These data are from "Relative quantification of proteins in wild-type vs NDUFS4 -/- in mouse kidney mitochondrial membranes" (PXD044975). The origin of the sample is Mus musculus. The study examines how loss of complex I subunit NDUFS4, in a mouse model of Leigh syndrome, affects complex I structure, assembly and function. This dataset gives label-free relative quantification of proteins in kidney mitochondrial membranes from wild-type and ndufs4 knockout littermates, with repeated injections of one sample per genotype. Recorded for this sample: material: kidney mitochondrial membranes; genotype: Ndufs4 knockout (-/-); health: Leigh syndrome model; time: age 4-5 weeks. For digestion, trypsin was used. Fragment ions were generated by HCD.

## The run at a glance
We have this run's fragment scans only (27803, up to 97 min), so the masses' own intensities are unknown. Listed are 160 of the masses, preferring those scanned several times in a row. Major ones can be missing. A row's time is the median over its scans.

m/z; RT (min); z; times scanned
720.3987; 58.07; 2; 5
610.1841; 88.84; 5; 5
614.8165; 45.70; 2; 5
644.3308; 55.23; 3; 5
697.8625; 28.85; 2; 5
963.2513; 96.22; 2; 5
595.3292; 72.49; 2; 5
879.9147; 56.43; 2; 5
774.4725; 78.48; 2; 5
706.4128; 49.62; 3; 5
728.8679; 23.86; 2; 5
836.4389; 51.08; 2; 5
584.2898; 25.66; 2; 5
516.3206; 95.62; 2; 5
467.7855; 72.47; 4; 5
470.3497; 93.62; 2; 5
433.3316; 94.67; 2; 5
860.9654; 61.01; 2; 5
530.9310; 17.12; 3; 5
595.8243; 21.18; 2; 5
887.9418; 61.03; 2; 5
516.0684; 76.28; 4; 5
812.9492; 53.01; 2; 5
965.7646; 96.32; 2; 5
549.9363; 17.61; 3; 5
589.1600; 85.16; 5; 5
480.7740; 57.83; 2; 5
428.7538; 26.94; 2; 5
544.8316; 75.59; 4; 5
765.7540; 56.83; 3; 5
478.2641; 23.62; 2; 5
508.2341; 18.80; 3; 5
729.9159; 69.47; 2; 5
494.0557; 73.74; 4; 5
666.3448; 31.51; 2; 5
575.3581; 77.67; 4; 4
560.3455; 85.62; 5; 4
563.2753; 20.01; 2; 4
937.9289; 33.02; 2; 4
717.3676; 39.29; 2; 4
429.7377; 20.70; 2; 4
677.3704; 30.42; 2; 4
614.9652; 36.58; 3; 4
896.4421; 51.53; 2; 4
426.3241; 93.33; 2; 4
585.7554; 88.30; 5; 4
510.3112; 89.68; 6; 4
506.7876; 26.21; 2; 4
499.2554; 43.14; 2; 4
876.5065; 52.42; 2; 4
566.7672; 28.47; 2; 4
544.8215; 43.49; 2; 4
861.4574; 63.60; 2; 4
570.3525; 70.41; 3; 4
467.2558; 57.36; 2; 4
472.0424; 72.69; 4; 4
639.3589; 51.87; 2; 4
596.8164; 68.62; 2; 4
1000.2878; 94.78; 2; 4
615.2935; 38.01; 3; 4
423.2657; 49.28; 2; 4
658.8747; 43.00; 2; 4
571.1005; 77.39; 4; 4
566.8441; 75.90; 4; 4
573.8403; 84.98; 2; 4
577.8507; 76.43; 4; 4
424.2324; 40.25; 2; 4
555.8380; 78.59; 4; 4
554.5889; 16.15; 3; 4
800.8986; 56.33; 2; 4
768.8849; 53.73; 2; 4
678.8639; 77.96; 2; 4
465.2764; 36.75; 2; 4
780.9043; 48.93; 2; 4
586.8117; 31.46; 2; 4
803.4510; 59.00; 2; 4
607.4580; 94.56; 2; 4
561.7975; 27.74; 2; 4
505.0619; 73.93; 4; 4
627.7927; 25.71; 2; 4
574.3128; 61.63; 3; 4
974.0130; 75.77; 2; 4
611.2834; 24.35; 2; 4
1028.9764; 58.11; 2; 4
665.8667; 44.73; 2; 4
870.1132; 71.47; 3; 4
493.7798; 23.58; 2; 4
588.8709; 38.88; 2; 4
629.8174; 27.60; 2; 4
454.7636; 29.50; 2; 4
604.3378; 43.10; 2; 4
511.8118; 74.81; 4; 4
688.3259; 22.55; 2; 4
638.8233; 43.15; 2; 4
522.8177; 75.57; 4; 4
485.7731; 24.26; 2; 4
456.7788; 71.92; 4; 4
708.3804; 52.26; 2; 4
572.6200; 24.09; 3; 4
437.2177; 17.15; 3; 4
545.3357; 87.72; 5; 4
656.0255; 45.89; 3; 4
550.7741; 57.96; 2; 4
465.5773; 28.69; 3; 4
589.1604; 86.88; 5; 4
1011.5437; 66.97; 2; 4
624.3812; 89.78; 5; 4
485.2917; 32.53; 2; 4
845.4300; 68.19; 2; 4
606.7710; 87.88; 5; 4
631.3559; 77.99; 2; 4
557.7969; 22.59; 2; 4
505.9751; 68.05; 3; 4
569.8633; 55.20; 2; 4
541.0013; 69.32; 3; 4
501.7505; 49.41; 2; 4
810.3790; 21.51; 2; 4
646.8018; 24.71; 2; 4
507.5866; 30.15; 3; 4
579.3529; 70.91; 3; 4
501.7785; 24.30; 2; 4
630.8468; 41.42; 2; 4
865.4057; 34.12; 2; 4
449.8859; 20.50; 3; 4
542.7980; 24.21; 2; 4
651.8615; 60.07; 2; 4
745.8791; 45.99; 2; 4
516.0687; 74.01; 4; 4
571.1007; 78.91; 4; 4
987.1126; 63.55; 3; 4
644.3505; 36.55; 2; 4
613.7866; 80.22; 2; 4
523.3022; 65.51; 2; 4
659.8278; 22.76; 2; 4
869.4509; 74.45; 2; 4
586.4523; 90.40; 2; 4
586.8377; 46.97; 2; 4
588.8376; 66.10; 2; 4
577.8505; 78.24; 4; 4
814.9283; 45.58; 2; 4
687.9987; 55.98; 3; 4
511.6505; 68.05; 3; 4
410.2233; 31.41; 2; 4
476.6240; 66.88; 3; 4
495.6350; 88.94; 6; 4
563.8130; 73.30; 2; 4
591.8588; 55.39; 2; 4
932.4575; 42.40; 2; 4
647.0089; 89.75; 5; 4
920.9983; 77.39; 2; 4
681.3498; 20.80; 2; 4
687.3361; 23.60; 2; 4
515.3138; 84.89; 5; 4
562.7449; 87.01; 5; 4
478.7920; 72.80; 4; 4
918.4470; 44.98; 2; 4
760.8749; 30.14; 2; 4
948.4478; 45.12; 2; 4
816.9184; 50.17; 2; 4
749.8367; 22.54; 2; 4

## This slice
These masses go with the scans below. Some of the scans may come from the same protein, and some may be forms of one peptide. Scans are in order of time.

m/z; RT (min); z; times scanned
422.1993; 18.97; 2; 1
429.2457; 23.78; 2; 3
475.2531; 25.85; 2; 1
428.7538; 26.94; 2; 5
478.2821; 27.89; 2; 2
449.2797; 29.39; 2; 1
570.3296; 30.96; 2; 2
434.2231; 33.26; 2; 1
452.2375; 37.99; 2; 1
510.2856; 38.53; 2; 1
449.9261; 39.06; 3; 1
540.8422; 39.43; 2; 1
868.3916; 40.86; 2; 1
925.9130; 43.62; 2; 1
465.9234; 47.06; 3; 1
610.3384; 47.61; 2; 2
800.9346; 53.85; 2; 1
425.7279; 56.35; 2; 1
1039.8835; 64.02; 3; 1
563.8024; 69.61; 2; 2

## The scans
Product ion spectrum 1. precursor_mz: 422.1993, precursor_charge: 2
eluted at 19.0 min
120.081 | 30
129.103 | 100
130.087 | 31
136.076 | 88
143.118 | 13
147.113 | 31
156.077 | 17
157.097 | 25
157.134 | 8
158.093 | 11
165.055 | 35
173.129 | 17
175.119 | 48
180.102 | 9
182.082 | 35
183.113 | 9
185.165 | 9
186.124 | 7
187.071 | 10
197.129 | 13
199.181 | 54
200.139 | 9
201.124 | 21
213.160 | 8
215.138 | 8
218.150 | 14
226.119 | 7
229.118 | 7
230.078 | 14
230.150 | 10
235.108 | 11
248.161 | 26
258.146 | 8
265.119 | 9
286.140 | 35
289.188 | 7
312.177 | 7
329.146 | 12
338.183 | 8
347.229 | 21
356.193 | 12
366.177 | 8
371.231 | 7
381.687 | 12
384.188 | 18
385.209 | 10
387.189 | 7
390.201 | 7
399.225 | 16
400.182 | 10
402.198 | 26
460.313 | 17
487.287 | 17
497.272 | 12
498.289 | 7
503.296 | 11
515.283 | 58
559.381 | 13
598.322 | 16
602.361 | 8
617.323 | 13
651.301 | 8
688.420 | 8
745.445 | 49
Assigned peaks: imm(Y) = 136.076, y1 = 182.082, b2 = 186.124, b5++ = 258.146, y2-CH4SO = 265.119, b4-H2O = 384.188, int(GTDI) = 387.189, precursor-CH4SO++ = 390.201, b4 = 402.198, a5 = 487.287, b5-H2O = 497.272, b5 = 515.283, b6-CH4SO = 598.322, y6-CH4SO = 651.301
Sequence: KGTDIM(ox)Y
Match confidence: fairly high
Source protein: ADP/ATP translocase 2 (Slc25a5, P51881)

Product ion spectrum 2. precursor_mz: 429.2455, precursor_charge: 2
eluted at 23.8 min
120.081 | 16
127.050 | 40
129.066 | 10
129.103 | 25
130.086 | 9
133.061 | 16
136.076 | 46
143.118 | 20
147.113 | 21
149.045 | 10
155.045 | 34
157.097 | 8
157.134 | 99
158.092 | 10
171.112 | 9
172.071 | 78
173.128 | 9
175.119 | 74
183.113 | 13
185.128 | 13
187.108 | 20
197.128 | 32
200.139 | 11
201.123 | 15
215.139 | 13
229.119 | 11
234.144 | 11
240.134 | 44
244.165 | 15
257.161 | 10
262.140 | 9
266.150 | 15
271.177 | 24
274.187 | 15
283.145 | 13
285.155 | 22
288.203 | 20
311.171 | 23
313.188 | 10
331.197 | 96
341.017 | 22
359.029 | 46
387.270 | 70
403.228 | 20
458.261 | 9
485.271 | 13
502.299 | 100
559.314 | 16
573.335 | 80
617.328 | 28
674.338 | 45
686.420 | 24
Assigned peaks: b2-NH3 = 155.045, y1-NH3 = 158.092, b2 = 172.071, y1 = 175.119, a3 = 257.161, y2-NH3 = 271.177, b3 = 285.155, y2 = 288.203, y3 = 387.270, y4-NH3 = 485.271, y4 = 502.299, y5 = 573.335, y6 = 686.420
Sequence: GNLAN(deam)VIR
Match confidence: high
Source protein: ADP/ATP translocase 2 (Slc25a5, P51881) (or a close relative)

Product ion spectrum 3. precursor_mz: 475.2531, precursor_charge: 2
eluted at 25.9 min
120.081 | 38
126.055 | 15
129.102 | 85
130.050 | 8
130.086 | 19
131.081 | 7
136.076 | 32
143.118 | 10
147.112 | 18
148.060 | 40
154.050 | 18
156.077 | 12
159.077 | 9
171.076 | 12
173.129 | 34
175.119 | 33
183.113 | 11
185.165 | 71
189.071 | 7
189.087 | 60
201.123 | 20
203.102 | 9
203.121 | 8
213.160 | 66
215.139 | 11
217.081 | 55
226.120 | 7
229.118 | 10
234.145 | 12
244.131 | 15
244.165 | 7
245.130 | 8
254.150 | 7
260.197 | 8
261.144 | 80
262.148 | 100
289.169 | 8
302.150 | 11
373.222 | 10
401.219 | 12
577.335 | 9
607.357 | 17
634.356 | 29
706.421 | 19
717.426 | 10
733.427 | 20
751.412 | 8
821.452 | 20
Assigned peaks: imm(F) = 120.081, y1-H2O = 129.102, y1-NH3 = 130.086, y1 = 147.112, a2 = 189.087, b2 = 217.081, y2 = 234.145, int(VGP) = 254.150, y5++ = 289.169, int(GPF) = 302.150, int(VGPF) = 401.219, y5 = 577.335, y6 = 634.356, y7 = 733.427
Sequence: SEVGPFVSK
Match confidence: high
Source protein: Methylglutaconyl-CoA hydratase, mitochondrial (Auh, Q9JLZ3)

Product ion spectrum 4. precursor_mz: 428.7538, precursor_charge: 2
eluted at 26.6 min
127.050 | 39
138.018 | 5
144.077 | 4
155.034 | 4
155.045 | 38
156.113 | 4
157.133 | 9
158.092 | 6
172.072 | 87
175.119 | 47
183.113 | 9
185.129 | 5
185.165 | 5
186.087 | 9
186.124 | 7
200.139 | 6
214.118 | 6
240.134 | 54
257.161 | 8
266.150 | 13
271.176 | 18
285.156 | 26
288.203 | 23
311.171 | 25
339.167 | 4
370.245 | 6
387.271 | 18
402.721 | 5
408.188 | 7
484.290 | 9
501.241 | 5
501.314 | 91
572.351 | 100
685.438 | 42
Against scan 2, the neutral mass is about 0.98 Da lighter. The peaks in common include that scan's b2, b3, y1, y2 and y3. Shifted by that mass: that scan's y4 to 501.314, y5 to 572.351, y6 to 685.438.
Assigned peaks: a2 = 144.077, b2-NH3 = 155.045, int(LA-CO) = 157.133, y1-NH3 = 158.092, b2 = 172.072, y1 = 175.119, int(LA) = 185.129, int(AN) = 186.087, int(NV-CO) = 186.124, int(NV) = 214.118, a3 = 257.161, y2-NH3 = 271.176, b3 = 285.156, y2 = 288.203, b4-NH3 = 339.167, y3-NH3 = 370.245, y3 = 387.271, y4-NH3 = 484.290, y4 = 501.314, y5 = 572.351, y6 = 685.438
Sequence: GNLANVIR
Match confidence: high
Source protein: ADP/ATP translocase 2 (Slc25a5, P51881) (or a close relative)

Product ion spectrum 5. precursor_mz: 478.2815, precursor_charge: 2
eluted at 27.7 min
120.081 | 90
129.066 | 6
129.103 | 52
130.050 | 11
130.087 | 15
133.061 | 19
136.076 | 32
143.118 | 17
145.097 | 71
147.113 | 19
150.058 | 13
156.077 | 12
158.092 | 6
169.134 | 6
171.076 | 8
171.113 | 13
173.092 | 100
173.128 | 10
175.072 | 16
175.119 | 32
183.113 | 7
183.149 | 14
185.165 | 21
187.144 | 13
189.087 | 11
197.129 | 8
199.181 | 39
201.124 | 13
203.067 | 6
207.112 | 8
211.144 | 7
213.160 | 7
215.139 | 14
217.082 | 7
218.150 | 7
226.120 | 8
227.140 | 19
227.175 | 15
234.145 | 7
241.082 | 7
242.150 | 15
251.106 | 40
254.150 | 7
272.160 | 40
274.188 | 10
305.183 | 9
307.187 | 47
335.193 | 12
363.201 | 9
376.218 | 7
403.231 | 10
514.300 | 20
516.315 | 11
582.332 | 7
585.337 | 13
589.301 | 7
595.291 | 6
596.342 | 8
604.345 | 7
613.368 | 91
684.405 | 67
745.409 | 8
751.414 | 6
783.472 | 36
Assigned peaks: a2 = 145.097, b2 = 173.092, int(AVA) = 242.150, b3-H2O = 254.150, b3 = 272.160, y2 = 274.188, y5++ = 307.187, y3 = 403.231, y4 = 516.315, y5-NH3 = 596.342, y5 = 613.368, y6 = 684.405, y7 = 783.472
Sequence: TAVAPIERV
Match confidence: high
Source protein: ADP/ATP translocase 2 (Slc25a5, P51881) (or a close relative)

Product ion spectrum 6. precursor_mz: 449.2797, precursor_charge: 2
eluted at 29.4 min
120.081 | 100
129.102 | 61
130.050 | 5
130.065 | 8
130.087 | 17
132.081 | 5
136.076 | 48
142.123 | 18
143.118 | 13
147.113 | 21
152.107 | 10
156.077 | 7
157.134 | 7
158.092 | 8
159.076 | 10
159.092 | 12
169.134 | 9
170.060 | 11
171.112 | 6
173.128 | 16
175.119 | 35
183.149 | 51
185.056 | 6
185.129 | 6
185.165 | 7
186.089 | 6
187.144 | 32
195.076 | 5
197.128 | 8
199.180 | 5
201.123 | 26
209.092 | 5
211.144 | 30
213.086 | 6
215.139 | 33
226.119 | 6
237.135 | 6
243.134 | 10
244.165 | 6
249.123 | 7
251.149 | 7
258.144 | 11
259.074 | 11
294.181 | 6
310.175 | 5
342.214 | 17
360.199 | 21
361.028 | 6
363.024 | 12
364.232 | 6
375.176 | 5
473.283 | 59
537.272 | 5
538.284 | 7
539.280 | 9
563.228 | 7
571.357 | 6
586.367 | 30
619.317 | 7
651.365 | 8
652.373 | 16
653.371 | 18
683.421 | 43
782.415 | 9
Assigned peaks: y1-NH3 = 158.092, y1 = 175.119, a2 = 187.144, b2-H2O = 197.128, b2 = 215.139, b3-H2O = 294.181, y6++ = 342.214, y3 = 360.199, y4 = 473.283, y5 = 586.367, y6 = 683.421
Sequence: LTPLLGQR
Match confidence: high
Source protein: Epoxide hydrolase 1 (Ephx1, Q9D379)

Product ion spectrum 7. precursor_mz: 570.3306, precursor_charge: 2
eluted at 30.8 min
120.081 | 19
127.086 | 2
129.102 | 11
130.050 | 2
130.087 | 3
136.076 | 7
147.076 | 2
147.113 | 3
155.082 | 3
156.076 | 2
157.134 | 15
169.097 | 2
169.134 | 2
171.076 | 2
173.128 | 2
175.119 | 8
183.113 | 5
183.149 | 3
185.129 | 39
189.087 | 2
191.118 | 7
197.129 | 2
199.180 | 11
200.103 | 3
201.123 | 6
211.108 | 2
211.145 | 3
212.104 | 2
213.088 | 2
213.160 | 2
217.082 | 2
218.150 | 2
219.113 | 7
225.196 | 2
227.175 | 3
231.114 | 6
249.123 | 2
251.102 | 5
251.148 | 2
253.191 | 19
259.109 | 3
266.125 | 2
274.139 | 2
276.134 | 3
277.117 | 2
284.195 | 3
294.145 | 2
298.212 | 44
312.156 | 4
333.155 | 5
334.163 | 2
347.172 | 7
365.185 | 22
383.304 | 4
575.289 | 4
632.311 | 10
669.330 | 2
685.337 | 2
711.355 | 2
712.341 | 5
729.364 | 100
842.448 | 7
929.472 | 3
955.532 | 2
Assigned peaks: int(PG-CO) = 127.086, int(PG) = 155.082, a2 = 157.134, y1 = 175.119, int(IP-CO) = 183.149, b2 = 185.129, int(II-CO) = 199.180, int(IP) = 211.145, int(PGG) = 212.104, int(II) = 227.175, b3 = 298.212, y8++ = 365.185, y6 = 575.289, y7 = 632.311, y8-H2O = 711.355, y8-NH3 = 712.341, y8 = 729.364, y9 = 842.448, y10 = 955.532
Sequence: LAIIPGGGGTQR
Match confidence: high
Source protein: Methylglutaconyl-CoA hydratase, mitochondrial (Auh, Q9JLZ3)

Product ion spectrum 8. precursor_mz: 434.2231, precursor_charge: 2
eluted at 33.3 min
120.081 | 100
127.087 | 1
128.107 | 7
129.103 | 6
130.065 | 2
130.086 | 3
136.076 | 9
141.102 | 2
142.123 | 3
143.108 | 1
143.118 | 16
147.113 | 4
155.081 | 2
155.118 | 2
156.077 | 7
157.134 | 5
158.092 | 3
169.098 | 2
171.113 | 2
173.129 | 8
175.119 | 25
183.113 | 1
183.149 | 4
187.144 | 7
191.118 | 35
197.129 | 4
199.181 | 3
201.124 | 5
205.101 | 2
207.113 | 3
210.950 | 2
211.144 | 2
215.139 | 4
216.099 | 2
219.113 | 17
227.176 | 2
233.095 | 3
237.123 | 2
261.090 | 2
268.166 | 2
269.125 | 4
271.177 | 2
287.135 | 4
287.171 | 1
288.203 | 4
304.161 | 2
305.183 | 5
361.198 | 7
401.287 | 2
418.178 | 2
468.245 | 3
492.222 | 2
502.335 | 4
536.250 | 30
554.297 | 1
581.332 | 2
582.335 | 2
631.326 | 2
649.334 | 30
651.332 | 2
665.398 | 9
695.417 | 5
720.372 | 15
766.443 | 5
Assigned peaks: imm(F) = 120.081, y1-NH3 = 158.092, y1 = 175.119, int(IT-CO) = 187.144, a2 = 191.118, int(IT-H2O) = 197.129, int(TM-CO) = 205.101, int(IT) = 215.139, b2 = 219.113, int(TM) = 233.095, int(ME) = 261.090, y2-NH3 = 287.135, y2 = 304.161, y3-NH3 = 418.178, y4 = 536.250, y5-H2O = 631.326, y5 = 649.334, y6 = 720.372
Sequence: FAITMER
Match confidence: high
Source protein: Succinate--CoA ligase [ADP-forming] subunit beta, mitochondrial (Sucla2, Q9Z2I9)

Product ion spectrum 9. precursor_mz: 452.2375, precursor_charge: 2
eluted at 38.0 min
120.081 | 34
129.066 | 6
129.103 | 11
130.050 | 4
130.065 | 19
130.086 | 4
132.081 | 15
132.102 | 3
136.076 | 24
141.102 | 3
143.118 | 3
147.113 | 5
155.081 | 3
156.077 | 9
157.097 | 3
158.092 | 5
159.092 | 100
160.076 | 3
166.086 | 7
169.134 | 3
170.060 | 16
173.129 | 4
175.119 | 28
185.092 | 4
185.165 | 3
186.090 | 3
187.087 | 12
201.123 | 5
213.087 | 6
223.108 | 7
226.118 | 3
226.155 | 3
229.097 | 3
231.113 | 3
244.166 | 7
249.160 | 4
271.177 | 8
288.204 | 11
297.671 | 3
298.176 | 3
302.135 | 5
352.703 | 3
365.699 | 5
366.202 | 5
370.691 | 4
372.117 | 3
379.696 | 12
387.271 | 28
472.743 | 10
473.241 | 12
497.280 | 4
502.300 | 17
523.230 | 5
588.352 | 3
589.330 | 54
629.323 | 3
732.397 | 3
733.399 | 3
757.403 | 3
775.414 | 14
Assigned peaks: b2 = 129.066, y1-NH3 = 158.092, imm(W) = 159.092, y1 = 175.119, y2-NH3 = 271.177, y2 = 288.204, int(SN(deam)V) = 302.135, y6-NH3++ = 379.696, y3 = 387.271, y4 = 502.300, y5 = 589.330, y6-H2O = 757.403, y6 = 775.414
Sequence: GAWSN(deam)VLR
Match confidence: high
Source protein: ADP/ATP translocase 2 (Slc25a5, P51881) (or a close relative)

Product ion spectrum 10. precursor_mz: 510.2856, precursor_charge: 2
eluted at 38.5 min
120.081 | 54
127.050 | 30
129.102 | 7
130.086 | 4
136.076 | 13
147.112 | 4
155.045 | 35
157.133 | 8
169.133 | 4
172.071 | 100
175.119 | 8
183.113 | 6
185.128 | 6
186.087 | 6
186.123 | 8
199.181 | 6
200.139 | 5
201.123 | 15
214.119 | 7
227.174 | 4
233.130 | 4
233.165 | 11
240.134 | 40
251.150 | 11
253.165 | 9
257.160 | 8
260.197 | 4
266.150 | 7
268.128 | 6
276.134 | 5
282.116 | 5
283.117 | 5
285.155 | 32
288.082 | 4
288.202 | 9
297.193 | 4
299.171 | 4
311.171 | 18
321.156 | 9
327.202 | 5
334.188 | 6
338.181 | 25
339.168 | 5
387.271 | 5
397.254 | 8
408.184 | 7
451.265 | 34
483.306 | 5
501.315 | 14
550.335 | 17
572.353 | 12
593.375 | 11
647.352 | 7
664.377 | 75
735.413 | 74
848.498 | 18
Compared with scan 4, the neutral mass is about 163.06 Da heavier. The peaks in common include scan 4's b2 and b3. Shifted by that mass: that scan's y1 to 338.181 (y2 here), y2 to 451.265 (y3 here), y3 to 550.335 (y4 here), y4 to 664.377 (y5 here), y5 to 735.413 (y6 here).
Assigned peaks: imm(Y) = 136.076, b2-NH3 = 155.045, int(LA-CO) = 157.133, b2 = 172.071, int(LA) = 185.128, int(AN) = 186.087, int(NV-CO) = 186.123, int(NV) = 214.119, a3 = 257.160, b3-NH3 = 268.128, b3 = 285.155, int(NLA) = 299.171, y2-NH3 = 321.156, int(NVI) = 327.202, y2 = 338.181, b4-NH3 = 339.168, y3 = 451.265, int(NVIR) = 483.306, y4 = 550.335, y5-NH3 = 647.352, y5 = 664.377, y6 = 735.413, y7 = 848.498
Sequence: GNLANVIRY
Match confidence: high
Source protein: ADP/ATP translocase 2 (Slc25a5, P51881) (or a close relative)

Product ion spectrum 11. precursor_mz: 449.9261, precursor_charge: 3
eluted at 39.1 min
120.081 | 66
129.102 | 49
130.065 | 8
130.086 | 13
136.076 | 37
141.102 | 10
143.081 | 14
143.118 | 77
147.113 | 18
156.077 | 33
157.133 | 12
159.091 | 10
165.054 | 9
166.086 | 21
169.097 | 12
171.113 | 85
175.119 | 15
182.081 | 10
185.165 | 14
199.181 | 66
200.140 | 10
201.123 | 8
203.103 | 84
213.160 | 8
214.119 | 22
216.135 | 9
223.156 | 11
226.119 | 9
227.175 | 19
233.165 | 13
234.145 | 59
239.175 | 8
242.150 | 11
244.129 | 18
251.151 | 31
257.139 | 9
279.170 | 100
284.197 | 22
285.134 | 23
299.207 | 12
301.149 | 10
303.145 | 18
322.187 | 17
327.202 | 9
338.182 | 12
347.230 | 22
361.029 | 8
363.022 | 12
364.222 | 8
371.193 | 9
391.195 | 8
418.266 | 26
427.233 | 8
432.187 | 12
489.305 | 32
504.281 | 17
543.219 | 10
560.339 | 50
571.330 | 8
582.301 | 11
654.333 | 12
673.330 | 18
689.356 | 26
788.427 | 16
Assigned peaks: imm(F) = 120.081, y1-H2O = 129.102, y1-NH3 = 130.086, y1 = 147.113, y4-NH3++ = 201.123, int(GGV) = 214.119, a2 = 216.135, b2-H2O = 226.119, y2 = 234.145, int(LAG) = 242.150, b2 = 244.129, int(AAAI) = 327.202, y3 = 347.230, b3 = 391.195, y4 = 418.266, y5 = 489.305, b4 = 504.281, y6 = 560.339, b7 = 689.356, b8 = 788.427
Sequence: KDFLAGGVAAAISK
Match confidence: high
Source protein: ADP/ATP translocase 2 (Slc25a5, P51881)

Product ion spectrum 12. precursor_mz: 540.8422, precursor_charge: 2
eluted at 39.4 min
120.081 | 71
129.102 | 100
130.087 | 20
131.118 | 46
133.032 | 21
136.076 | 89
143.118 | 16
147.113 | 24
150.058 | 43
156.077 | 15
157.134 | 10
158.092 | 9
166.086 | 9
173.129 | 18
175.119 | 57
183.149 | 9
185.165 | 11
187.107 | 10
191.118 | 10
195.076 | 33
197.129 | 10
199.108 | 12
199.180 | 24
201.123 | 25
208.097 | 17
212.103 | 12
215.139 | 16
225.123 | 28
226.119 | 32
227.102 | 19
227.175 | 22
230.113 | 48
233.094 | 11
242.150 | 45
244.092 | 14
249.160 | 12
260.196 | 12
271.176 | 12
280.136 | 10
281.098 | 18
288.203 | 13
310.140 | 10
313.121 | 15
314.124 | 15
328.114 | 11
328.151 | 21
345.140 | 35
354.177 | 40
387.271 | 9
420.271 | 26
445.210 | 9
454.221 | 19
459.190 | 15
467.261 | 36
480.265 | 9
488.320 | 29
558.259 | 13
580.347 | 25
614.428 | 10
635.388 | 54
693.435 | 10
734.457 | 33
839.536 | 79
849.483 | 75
Assigned peaks: y1-H2O = 129.102, y1-NH3 = 130.087, y1 = 147.113, b2-NH3 = 225.123, b2 = 242.150, y2 = 260.196, y7++ = 420.271, b4 = 467.261, y5 = 614.428, y7 = 839.536
Sequence: IQPQQLLLK
Match confidence: fairly high
Source protein: Integrin beta-1 (Itgb1, P09055)

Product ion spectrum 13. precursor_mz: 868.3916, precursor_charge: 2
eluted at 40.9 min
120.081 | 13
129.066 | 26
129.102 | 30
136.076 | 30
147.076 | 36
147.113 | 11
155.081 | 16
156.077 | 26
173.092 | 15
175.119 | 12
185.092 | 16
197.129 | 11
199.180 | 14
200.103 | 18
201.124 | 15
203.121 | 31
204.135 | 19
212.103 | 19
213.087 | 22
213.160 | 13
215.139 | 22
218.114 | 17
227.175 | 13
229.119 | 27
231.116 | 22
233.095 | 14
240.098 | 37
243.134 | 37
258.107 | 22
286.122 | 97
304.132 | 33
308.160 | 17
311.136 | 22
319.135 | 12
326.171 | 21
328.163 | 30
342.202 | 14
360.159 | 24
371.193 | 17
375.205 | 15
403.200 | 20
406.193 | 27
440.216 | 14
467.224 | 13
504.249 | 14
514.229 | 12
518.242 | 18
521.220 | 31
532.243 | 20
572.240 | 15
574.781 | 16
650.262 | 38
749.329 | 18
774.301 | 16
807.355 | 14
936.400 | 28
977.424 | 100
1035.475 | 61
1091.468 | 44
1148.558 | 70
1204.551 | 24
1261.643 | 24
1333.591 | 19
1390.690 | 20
Assigned peaks: y1-H2O = 129.102, y1 = 147.113, b2-H2O = 155.081, b2 = 173.092, y2 = 204.135, b3-H2O = 286.122, b3 = 304.132, int(VEI) = 342.202, int(MVE) = 360.159, a4 = 375.205, b4 = 403.200, y4 = 406.193, a5 = 504.249, b5-H2O = 514.229, y5 = 521.220, b5 = 532.243, int(PMVED) = 572.240, y6 = 650.262, y7 = 749.329, y9 = 977.424, y10 = 1091.468, y11 = 1204.551, y12 = 1333.591
Sequence: ATMVEINPMVEDSDGK
Match confidence: fairly high
Source protein: Succinate--CoA ligase [ADP-forming] subunit beta, mitochondrial (Sucla2, Q9Z2I9)

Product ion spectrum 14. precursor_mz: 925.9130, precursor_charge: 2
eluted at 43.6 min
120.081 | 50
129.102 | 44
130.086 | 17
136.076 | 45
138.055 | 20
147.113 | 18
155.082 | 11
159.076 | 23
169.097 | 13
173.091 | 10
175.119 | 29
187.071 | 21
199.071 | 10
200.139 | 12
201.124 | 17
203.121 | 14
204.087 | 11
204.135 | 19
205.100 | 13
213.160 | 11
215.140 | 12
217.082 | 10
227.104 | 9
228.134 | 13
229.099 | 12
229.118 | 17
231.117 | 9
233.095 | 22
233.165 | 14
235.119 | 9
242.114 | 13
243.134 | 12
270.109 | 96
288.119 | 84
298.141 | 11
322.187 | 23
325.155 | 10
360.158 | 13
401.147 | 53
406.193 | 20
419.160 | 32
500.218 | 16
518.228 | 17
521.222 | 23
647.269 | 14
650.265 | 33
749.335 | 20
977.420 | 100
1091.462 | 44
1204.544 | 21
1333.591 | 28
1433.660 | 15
Against scan 13, the neutral mass is about 115.04 Da heavier. Shared peaks include scan 13's y4, y5, y6, y7, y9, y10, y11 and y12.
Assigned peaks: y1-H2O = 129.102, y1-NH3 = 130.086, y1 = 147.113, int(AT-H2O) = 155.082, a2 = 159.076, int(AT) = 173.091, b2 = 187.071, int(IN-CO) = 200.139, int(VE-CO) = 201.124, int(MV-CO) = 203.121, y2 = 204.135, int(TM-CO) = 205.100, int(EI-CO) = 215.140, int(IN) = 228.134, int(PM) = 229.099, int(VE) = 229.118, int(MV) = 231.117, int(TM) = 233.095, int(EI) = 243.134, b3-H2O = 270.109, b3 = 288.119, int(MVE) = 360.158, b4-H2O = 401.147, y4 = 406.193, b4 = 419.160, b5-H2O = 500.218, b5 = 518.228, y5 = 521.222, b6 = 647.269, y6 = 650.265, y7 = 749.335, y9 = 977.420, y10 = 1091.462, y11 = 1204.544, y12 = 1333.591
Sequence: DATMVEINPMVEDSDGK
Match confidence: high
Source protein: Succinate--CoA ligase [ADP-forming] subunit beta, mitochondrial (Sucla2, Q9Z2I9)

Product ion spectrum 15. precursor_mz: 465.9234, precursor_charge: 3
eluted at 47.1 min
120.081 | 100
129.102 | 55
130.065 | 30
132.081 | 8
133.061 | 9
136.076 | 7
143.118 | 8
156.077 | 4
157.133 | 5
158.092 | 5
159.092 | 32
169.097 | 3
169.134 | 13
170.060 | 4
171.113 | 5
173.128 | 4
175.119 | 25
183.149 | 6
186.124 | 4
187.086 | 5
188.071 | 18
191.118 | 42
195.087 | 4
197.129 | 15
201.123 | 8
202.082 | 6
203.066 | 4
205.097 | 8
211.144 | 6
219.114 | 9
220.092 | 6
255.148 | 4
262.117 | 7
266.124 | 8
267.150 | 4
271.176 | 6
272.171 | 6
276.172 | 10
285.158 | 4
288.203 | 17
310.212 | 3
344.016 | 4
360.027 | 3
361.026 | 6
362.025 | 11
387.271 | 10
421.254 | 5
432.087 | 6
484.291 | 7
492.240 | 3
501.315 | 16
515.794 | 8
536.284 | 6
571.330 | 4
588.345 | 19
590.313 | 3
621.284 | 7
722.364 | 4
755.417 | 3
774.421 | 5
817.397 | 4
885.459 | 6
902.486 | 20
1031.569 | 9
Against scan 9, this peptide measures about 492.29 Da heavier. Recurring here: that scan's y1, y2 and y3.
Assigned peaks: imm(F) = 120.081, y1-NH3 = 158.092, imm(W) = 159.092, y1 = 175.119, int(KG) = 186.124, a2 = 191.118, int(SN) = 202.082, b2 = 219.114, b5-H2O++ = 267.150, y2-NH3 = 271.176, int(FK) = 276.172, y2 = 288.203, y3 = 387.271, y4-NH3 = 484.291, y4 = 501.315, y9++ = 515.794, y5 = 588.345, y6 = 774.421, y8-NH3 = 885.459, y8 = 902.486
Sequence: AFFKGAWSNVLR
Match confidence: high
Source protein: ADP/ATP translocase 2 (Slc25a5, P51881) (or a close relative)

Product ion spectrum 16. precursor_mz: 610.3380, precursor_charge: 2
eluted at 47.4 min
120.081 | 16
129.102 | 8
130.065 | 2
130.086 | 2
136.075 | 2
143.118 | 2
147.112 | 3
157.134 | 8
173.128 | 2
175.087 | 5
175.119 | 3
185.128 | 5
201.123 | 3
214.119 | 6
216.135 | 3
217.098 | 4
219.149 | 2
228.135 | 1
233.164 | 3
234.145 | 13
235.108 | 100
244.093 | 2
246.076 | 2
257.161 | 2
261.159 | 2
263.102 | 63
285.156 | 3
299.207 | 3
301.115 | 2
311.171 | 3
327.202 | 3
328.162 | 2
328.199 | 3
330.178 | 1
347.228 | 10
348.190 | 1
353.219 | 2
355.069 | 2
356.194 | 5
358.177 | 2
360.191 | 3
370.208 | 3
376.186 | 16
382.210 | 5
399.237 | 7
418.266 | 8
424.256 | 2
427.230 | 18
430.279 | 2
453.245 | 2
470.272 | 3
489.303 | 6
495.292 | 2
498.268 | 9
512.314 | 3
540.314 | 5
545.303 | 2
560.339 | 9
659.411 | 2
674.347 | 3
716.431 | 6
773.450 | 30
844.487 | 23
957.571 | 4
Relative to scan 11, the neutral mass is about 128.10 Da lighter. Recurring here: scan 11's y1, y2, y3, y4, y5 and y6. Moved by the same mass: scan 11's b3 to 263.102 (b2 here), b4 to 376.186 (b3 here).
Assigned peaks: imm(F) = 120.081, y1-H2O = 129.102, y1-NH3 = 130.086, y1 = 147.112, int(LA-CO) = 157.134, int(IS-CO) = 173.128, int(LA) = 185.128, int(IS) = 201.123, y2-H2O = 216.135, int(GVA) = 228.135, int(FL-CO) = 233.164, y2 = 234.145, a2 = 235.108, int(FL) = 261.159, b2 = 263.102, int(AGGV) = 285.156, y3 = 347.228, a3 = 348.190, b3-H2O = 358.177, b3 = 376.186, y4 = 418.266, y5 = 489.303, y6 = 560.339, y7 = 659.411, y8 = 716.431, y9 = 773.450, y10 = 844.487, y11 = 957.571
Sequence: DFLAGGVAAAISK
Match confidence: high
Source protein: ADP/ATP translocase 2 (Slc25a5, P51881)
Apparently also in the isolation window: GVGIISEGNETVEDIAAR (3+, m/z 610.65): y1 = 175.119, b3 = 214.119, b4 = 327.202, y4 = 430.279, y5 = 545.303, y6 = 674.347

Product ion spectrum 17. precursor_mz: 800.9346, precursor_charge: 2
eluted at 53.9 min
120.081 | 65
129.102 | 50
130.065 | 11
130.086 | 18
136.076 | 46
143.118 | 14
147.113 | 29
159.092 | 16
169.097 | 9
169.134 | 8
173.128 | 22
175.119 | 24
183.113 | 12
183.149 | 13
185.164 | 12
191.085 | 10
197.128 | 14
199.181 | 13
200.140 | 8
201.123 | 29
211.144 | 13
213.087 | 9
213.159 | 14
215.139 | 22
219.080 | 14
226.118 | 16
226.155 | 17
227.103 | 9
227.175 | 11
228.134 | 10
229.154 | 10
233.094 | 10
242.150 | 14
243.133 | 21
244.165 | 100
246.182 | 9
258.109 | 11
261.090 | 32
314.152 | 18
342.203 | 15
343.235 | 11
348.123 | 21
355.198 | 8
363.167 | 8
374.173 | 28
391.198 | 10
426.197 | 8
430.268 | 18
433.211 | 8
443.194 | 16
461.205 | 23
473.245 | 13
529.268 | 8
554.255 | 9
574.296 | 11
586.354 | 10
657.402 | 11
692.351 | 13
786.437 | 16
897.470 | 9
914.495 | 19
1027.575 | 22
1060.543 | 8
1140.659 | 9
Assigned peaks: y1-H2O = 129.102, y1-NH3 = 130.086, y1 = 147.113, a2 = 173.128, b2-H2O = 183.113, b2 = 201.123, y2-H2O = 226.155, int(AGV) = 228.134, y2 = 244.165, int(EAG) = 258.109, b3-H2O = 314.152, y3 = 343.235, int(SME) = 348.123, int(MEL) = 374.173, y4 = 430.268, a4 = 433.211, b4-H2O = 443.194, b4 = 461.205, b5 = 574.296, y6 = 586.354, y7 = 657.402, y8 = 786.437, y9-NH3 = 897.470, y9 = 914.495, y10 = 1027.575, y11 = 1140.659
Sequence: LSMELLQEAGVSVPK
Match confidence: high
Source protein: Succinate--CoA ligase [ADP-forming] subunit beta, mitochondrial (Sucla2, Q9Z2I9)

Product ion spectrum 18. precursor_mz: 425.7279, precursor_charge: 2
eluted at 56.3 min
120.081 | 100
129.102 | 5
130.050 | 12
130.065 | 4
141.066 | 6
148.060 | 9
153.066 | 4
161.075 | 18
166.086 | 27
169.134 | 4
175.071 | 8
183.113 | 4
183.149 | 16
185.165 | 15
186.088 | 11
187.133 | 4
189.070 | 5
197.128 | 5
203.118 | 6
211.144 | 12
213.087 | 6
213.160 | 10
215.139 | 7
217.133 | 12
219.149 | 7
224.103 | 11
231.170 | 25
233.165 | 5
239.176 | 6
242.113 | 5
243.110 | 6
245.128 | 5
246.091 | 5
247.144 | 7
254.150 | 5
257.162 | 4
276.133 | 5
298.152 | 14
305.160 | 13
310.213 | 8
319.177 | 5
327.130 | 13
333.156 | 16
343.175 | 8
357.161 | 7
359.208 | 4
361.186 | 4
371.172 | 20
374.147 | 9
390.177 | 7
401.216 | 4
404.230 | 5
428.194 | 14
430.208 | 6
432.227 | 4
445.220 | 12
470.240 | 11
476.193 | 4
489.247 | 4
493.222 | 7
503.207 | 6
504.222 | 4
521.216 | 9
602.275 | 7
Assigned peaks: imm(F) = 120.081, a2 = 161.075, int(GGA) = 186.088, b2 = 189.070, y2-H2O = 213.160, y2 = 231.170, b3 = 246.091, int(GAF) = 276.133, int(GGAF) = 333.156, b5 = 374.147, a6 = 493.222, b6-H2O = 503.207, b6 = 521.216, b7-H2O = 602.275
Sequence: GMGGAFVLV
Match confidence: medium
Source protein: ADP/ATP translocase 2 (Slc25a5, P51881) (or a close relative), if the peptide is right

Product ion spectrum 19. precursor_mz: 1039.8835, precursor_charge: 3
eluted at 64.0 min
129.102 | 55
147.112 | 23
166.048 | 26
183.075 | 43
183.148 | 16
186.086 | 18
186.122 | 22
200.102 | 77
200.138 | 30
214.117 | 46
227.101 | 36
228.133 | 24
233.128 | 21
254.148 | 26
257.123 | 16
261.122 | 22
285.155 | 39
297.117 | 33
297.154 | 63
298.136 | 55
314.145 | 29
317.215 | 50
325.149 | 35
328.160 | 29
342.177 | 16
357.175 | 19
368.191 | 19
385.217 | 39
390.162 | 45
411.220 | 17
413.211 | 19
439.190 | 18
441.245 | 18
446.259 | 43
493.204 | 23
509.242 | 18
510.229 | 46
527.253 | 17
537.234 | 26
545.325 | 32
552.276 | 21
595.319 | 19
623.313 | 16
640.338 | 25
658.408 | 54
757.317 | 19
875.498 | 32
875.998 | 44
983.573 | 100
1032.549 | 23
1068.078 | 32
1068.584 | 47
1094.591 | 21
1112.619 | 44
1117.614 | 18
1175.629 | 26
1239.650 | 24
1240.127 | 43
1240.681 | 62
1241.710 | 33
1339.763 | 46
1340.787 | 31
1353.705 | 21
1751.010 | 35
Assigned peaks: y1-H2O = 129.102, y1 = 147.112, b2-NH3 = 183.075, int(QG) = 186.086, int(VN-CO) = 186.122, b2 = 200.102, int(NI-CO) = 200.138, int(VN) = 214.117, int(PE) = 227.101, int(NI) = 228.133, b3 = 257.123, b4-NH3 = 297.117, int(PEA) = 298.136, b4 = 314.145, y3 = 317.215, int(GGVN) = 328.160, int(QGGV) = 342.177, int(NIE) = 357.175, a5 = 385.217, int(PEAI) = 411.220, b5 = 413.211, y4 = 446.259, b6-H2O = 509.242, b6-NH3 = 510.229, b6 = 527.253, y5 = 545.325, b7-NH3 = 623.313, b7 = 640.338, y6 = 658.408, y16++ = 875.498, y16++ isotope = 875.998, y9 = 983.573, y19++ = 1032.549, y20++ = 1068.078, y20++ isotope = 1068.584, y10-H2O = 1094.591, y10 = 1112.619, y21++ = 1117.614, y23++ = 1239.650, y12 = 1339.763
Sequence: AQGGVNIEDVAAENPEAIVKEPIDIVEGIK
Match confidence: high
Source protein: Succinate--CoA ligase [ADP-forming] subunit beta, mitochondrial (Sucla2, Q9Z2I9)

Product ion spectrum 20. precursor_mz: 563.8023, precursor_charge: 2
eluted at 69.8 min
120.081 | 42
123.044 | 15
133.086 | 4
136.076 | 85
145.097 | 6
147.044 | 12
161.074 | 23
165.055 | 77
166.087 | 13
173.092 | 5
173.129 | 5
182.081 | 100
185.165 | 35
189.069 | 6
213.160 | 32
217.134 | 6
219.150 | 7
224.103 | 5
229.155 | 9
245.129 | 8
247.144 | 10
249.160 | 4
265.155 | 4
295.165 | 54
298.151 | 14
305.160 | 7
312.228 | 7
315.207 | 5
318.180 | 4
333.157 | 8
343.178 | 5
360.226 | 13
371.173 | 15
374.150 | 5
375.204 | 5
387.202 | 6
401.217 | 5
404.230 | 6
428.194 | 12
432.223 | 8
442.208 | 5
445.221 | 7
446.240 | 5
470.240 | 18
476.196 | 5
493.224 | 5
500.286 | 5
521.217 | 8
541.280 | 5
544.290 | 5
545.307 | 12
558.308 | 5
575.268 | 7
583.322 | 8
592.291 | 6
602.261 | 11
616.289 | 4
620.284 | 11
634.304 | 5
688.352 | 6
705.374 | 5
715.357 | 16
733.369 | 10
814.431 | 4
Assigned peaks: imm(F) = 120.081, imm(Y) = 136.076, a2 = 161.074, y1 = 182.081, int(VL-CO) = 185.165, b2 = 189.069, int(VL) = 213.160, int(FV-CO) = 219.150, int(FV) = 247.144, y2 = 295.165, int(VLV) = 312.228, int(AFV) = 318.180, int(GGAF) = 333.157, int(FVL) = 360.226, b5 = 374.150, int(GAFV) = 375.204, a6 = 493.224, b6 = 521.217, a7 = 592.291, b7 = 620.284, a8 = 705.374, b8-H2O = 715.357, b8 = 733.369, b9-H2O = 814.431
Sequence: GMGGAFVLVLY
Match confidence: high
Source protein: ADP/ATP translocase 2 (Slc25a5, P51881) (or a close relative)

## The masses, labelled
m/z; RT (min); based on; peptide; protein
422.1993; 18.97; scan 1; KGTDIM(ox)Y; Slc25a5
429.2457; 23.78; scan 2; GNLAN(deam)VIR; Slc25a5 (or a close relative)
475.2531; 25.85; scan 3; SEVGPFVSK; Auh
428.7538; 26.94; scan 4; GNLANVIR; Slc25a5 (or a close relative)
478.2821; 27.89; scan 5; TAVAPIERV; Slc25a5 (or a close relative)
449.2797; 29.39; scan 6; LTPLLGQR; Ephx1
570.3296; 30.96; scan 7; LAIIPGGGGTQR; Auh
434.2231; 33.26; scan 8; FAITMER; Sucla2
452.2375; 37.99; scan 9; GAWSN(deam)VLR; Slc25a5 (or a close relative)
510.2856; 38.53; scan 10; GNLANVIRY; Slc25a5 (or a close relative)
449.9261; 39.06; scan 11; KDFLAGGVAAAISK; Slc25a5
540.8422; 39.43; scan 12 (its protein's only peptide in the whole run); IQPQQLLLK; Itgb1 (rests on one peptide)
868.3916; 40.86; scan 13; ATMVEINPMVEDSDGK; Sucla2
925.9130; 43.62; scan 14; DATMVEINPMVEDSDGK; Sucla2
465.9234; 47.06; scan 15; AFFKGAWSNVLR; Slc25a5 (or a close relative)
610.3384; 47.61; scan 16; DFLAGGVAAAISK; Slc25a5
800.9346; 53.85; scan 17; LSMELLQEAGVSVPK; Sucla2
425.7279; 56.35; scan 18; GMGGAFVLV (uncertain); Slc25a5 (or a close relative), if the peptide is right
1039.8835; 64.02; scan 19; AQGGVNIEDVAAENPEAIVKEPIDIVEGIK; Sucla2
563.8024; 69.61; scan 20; GMGGAFVLVLY; Slc25a5 (or a close relative)

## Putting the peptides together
- Scans 1, 2, 4, 5, 9, 10, 11, 15, 16 and 20: 9 peptides of ADP/ATP translocase 2 (Slc25a5, P51881). These scans cover residues 10-32, 73-81, 245-251 and 269-291 of its 298 residues. 6 of the peptides could also come from a close relative. Scan 18 may belong here too.
- Scans 3 and 7: 2 peptides of Methylglutaconyl-CoA hydratase, mitochondrial (Auh, Q9JLZ3). These scans cover residues 127-135 and 187-198 of its 314 residues.
- Scans 8, 13, 14, 17 and 19: 5 peptides of Succinate--CoA ligase [ADP-forming] subunit beta, mitochondrial (Sucla2, Q9Z2I9). These scans cover residues 59-73, 169-175, 186-215 and 251-267 of its 463 residues.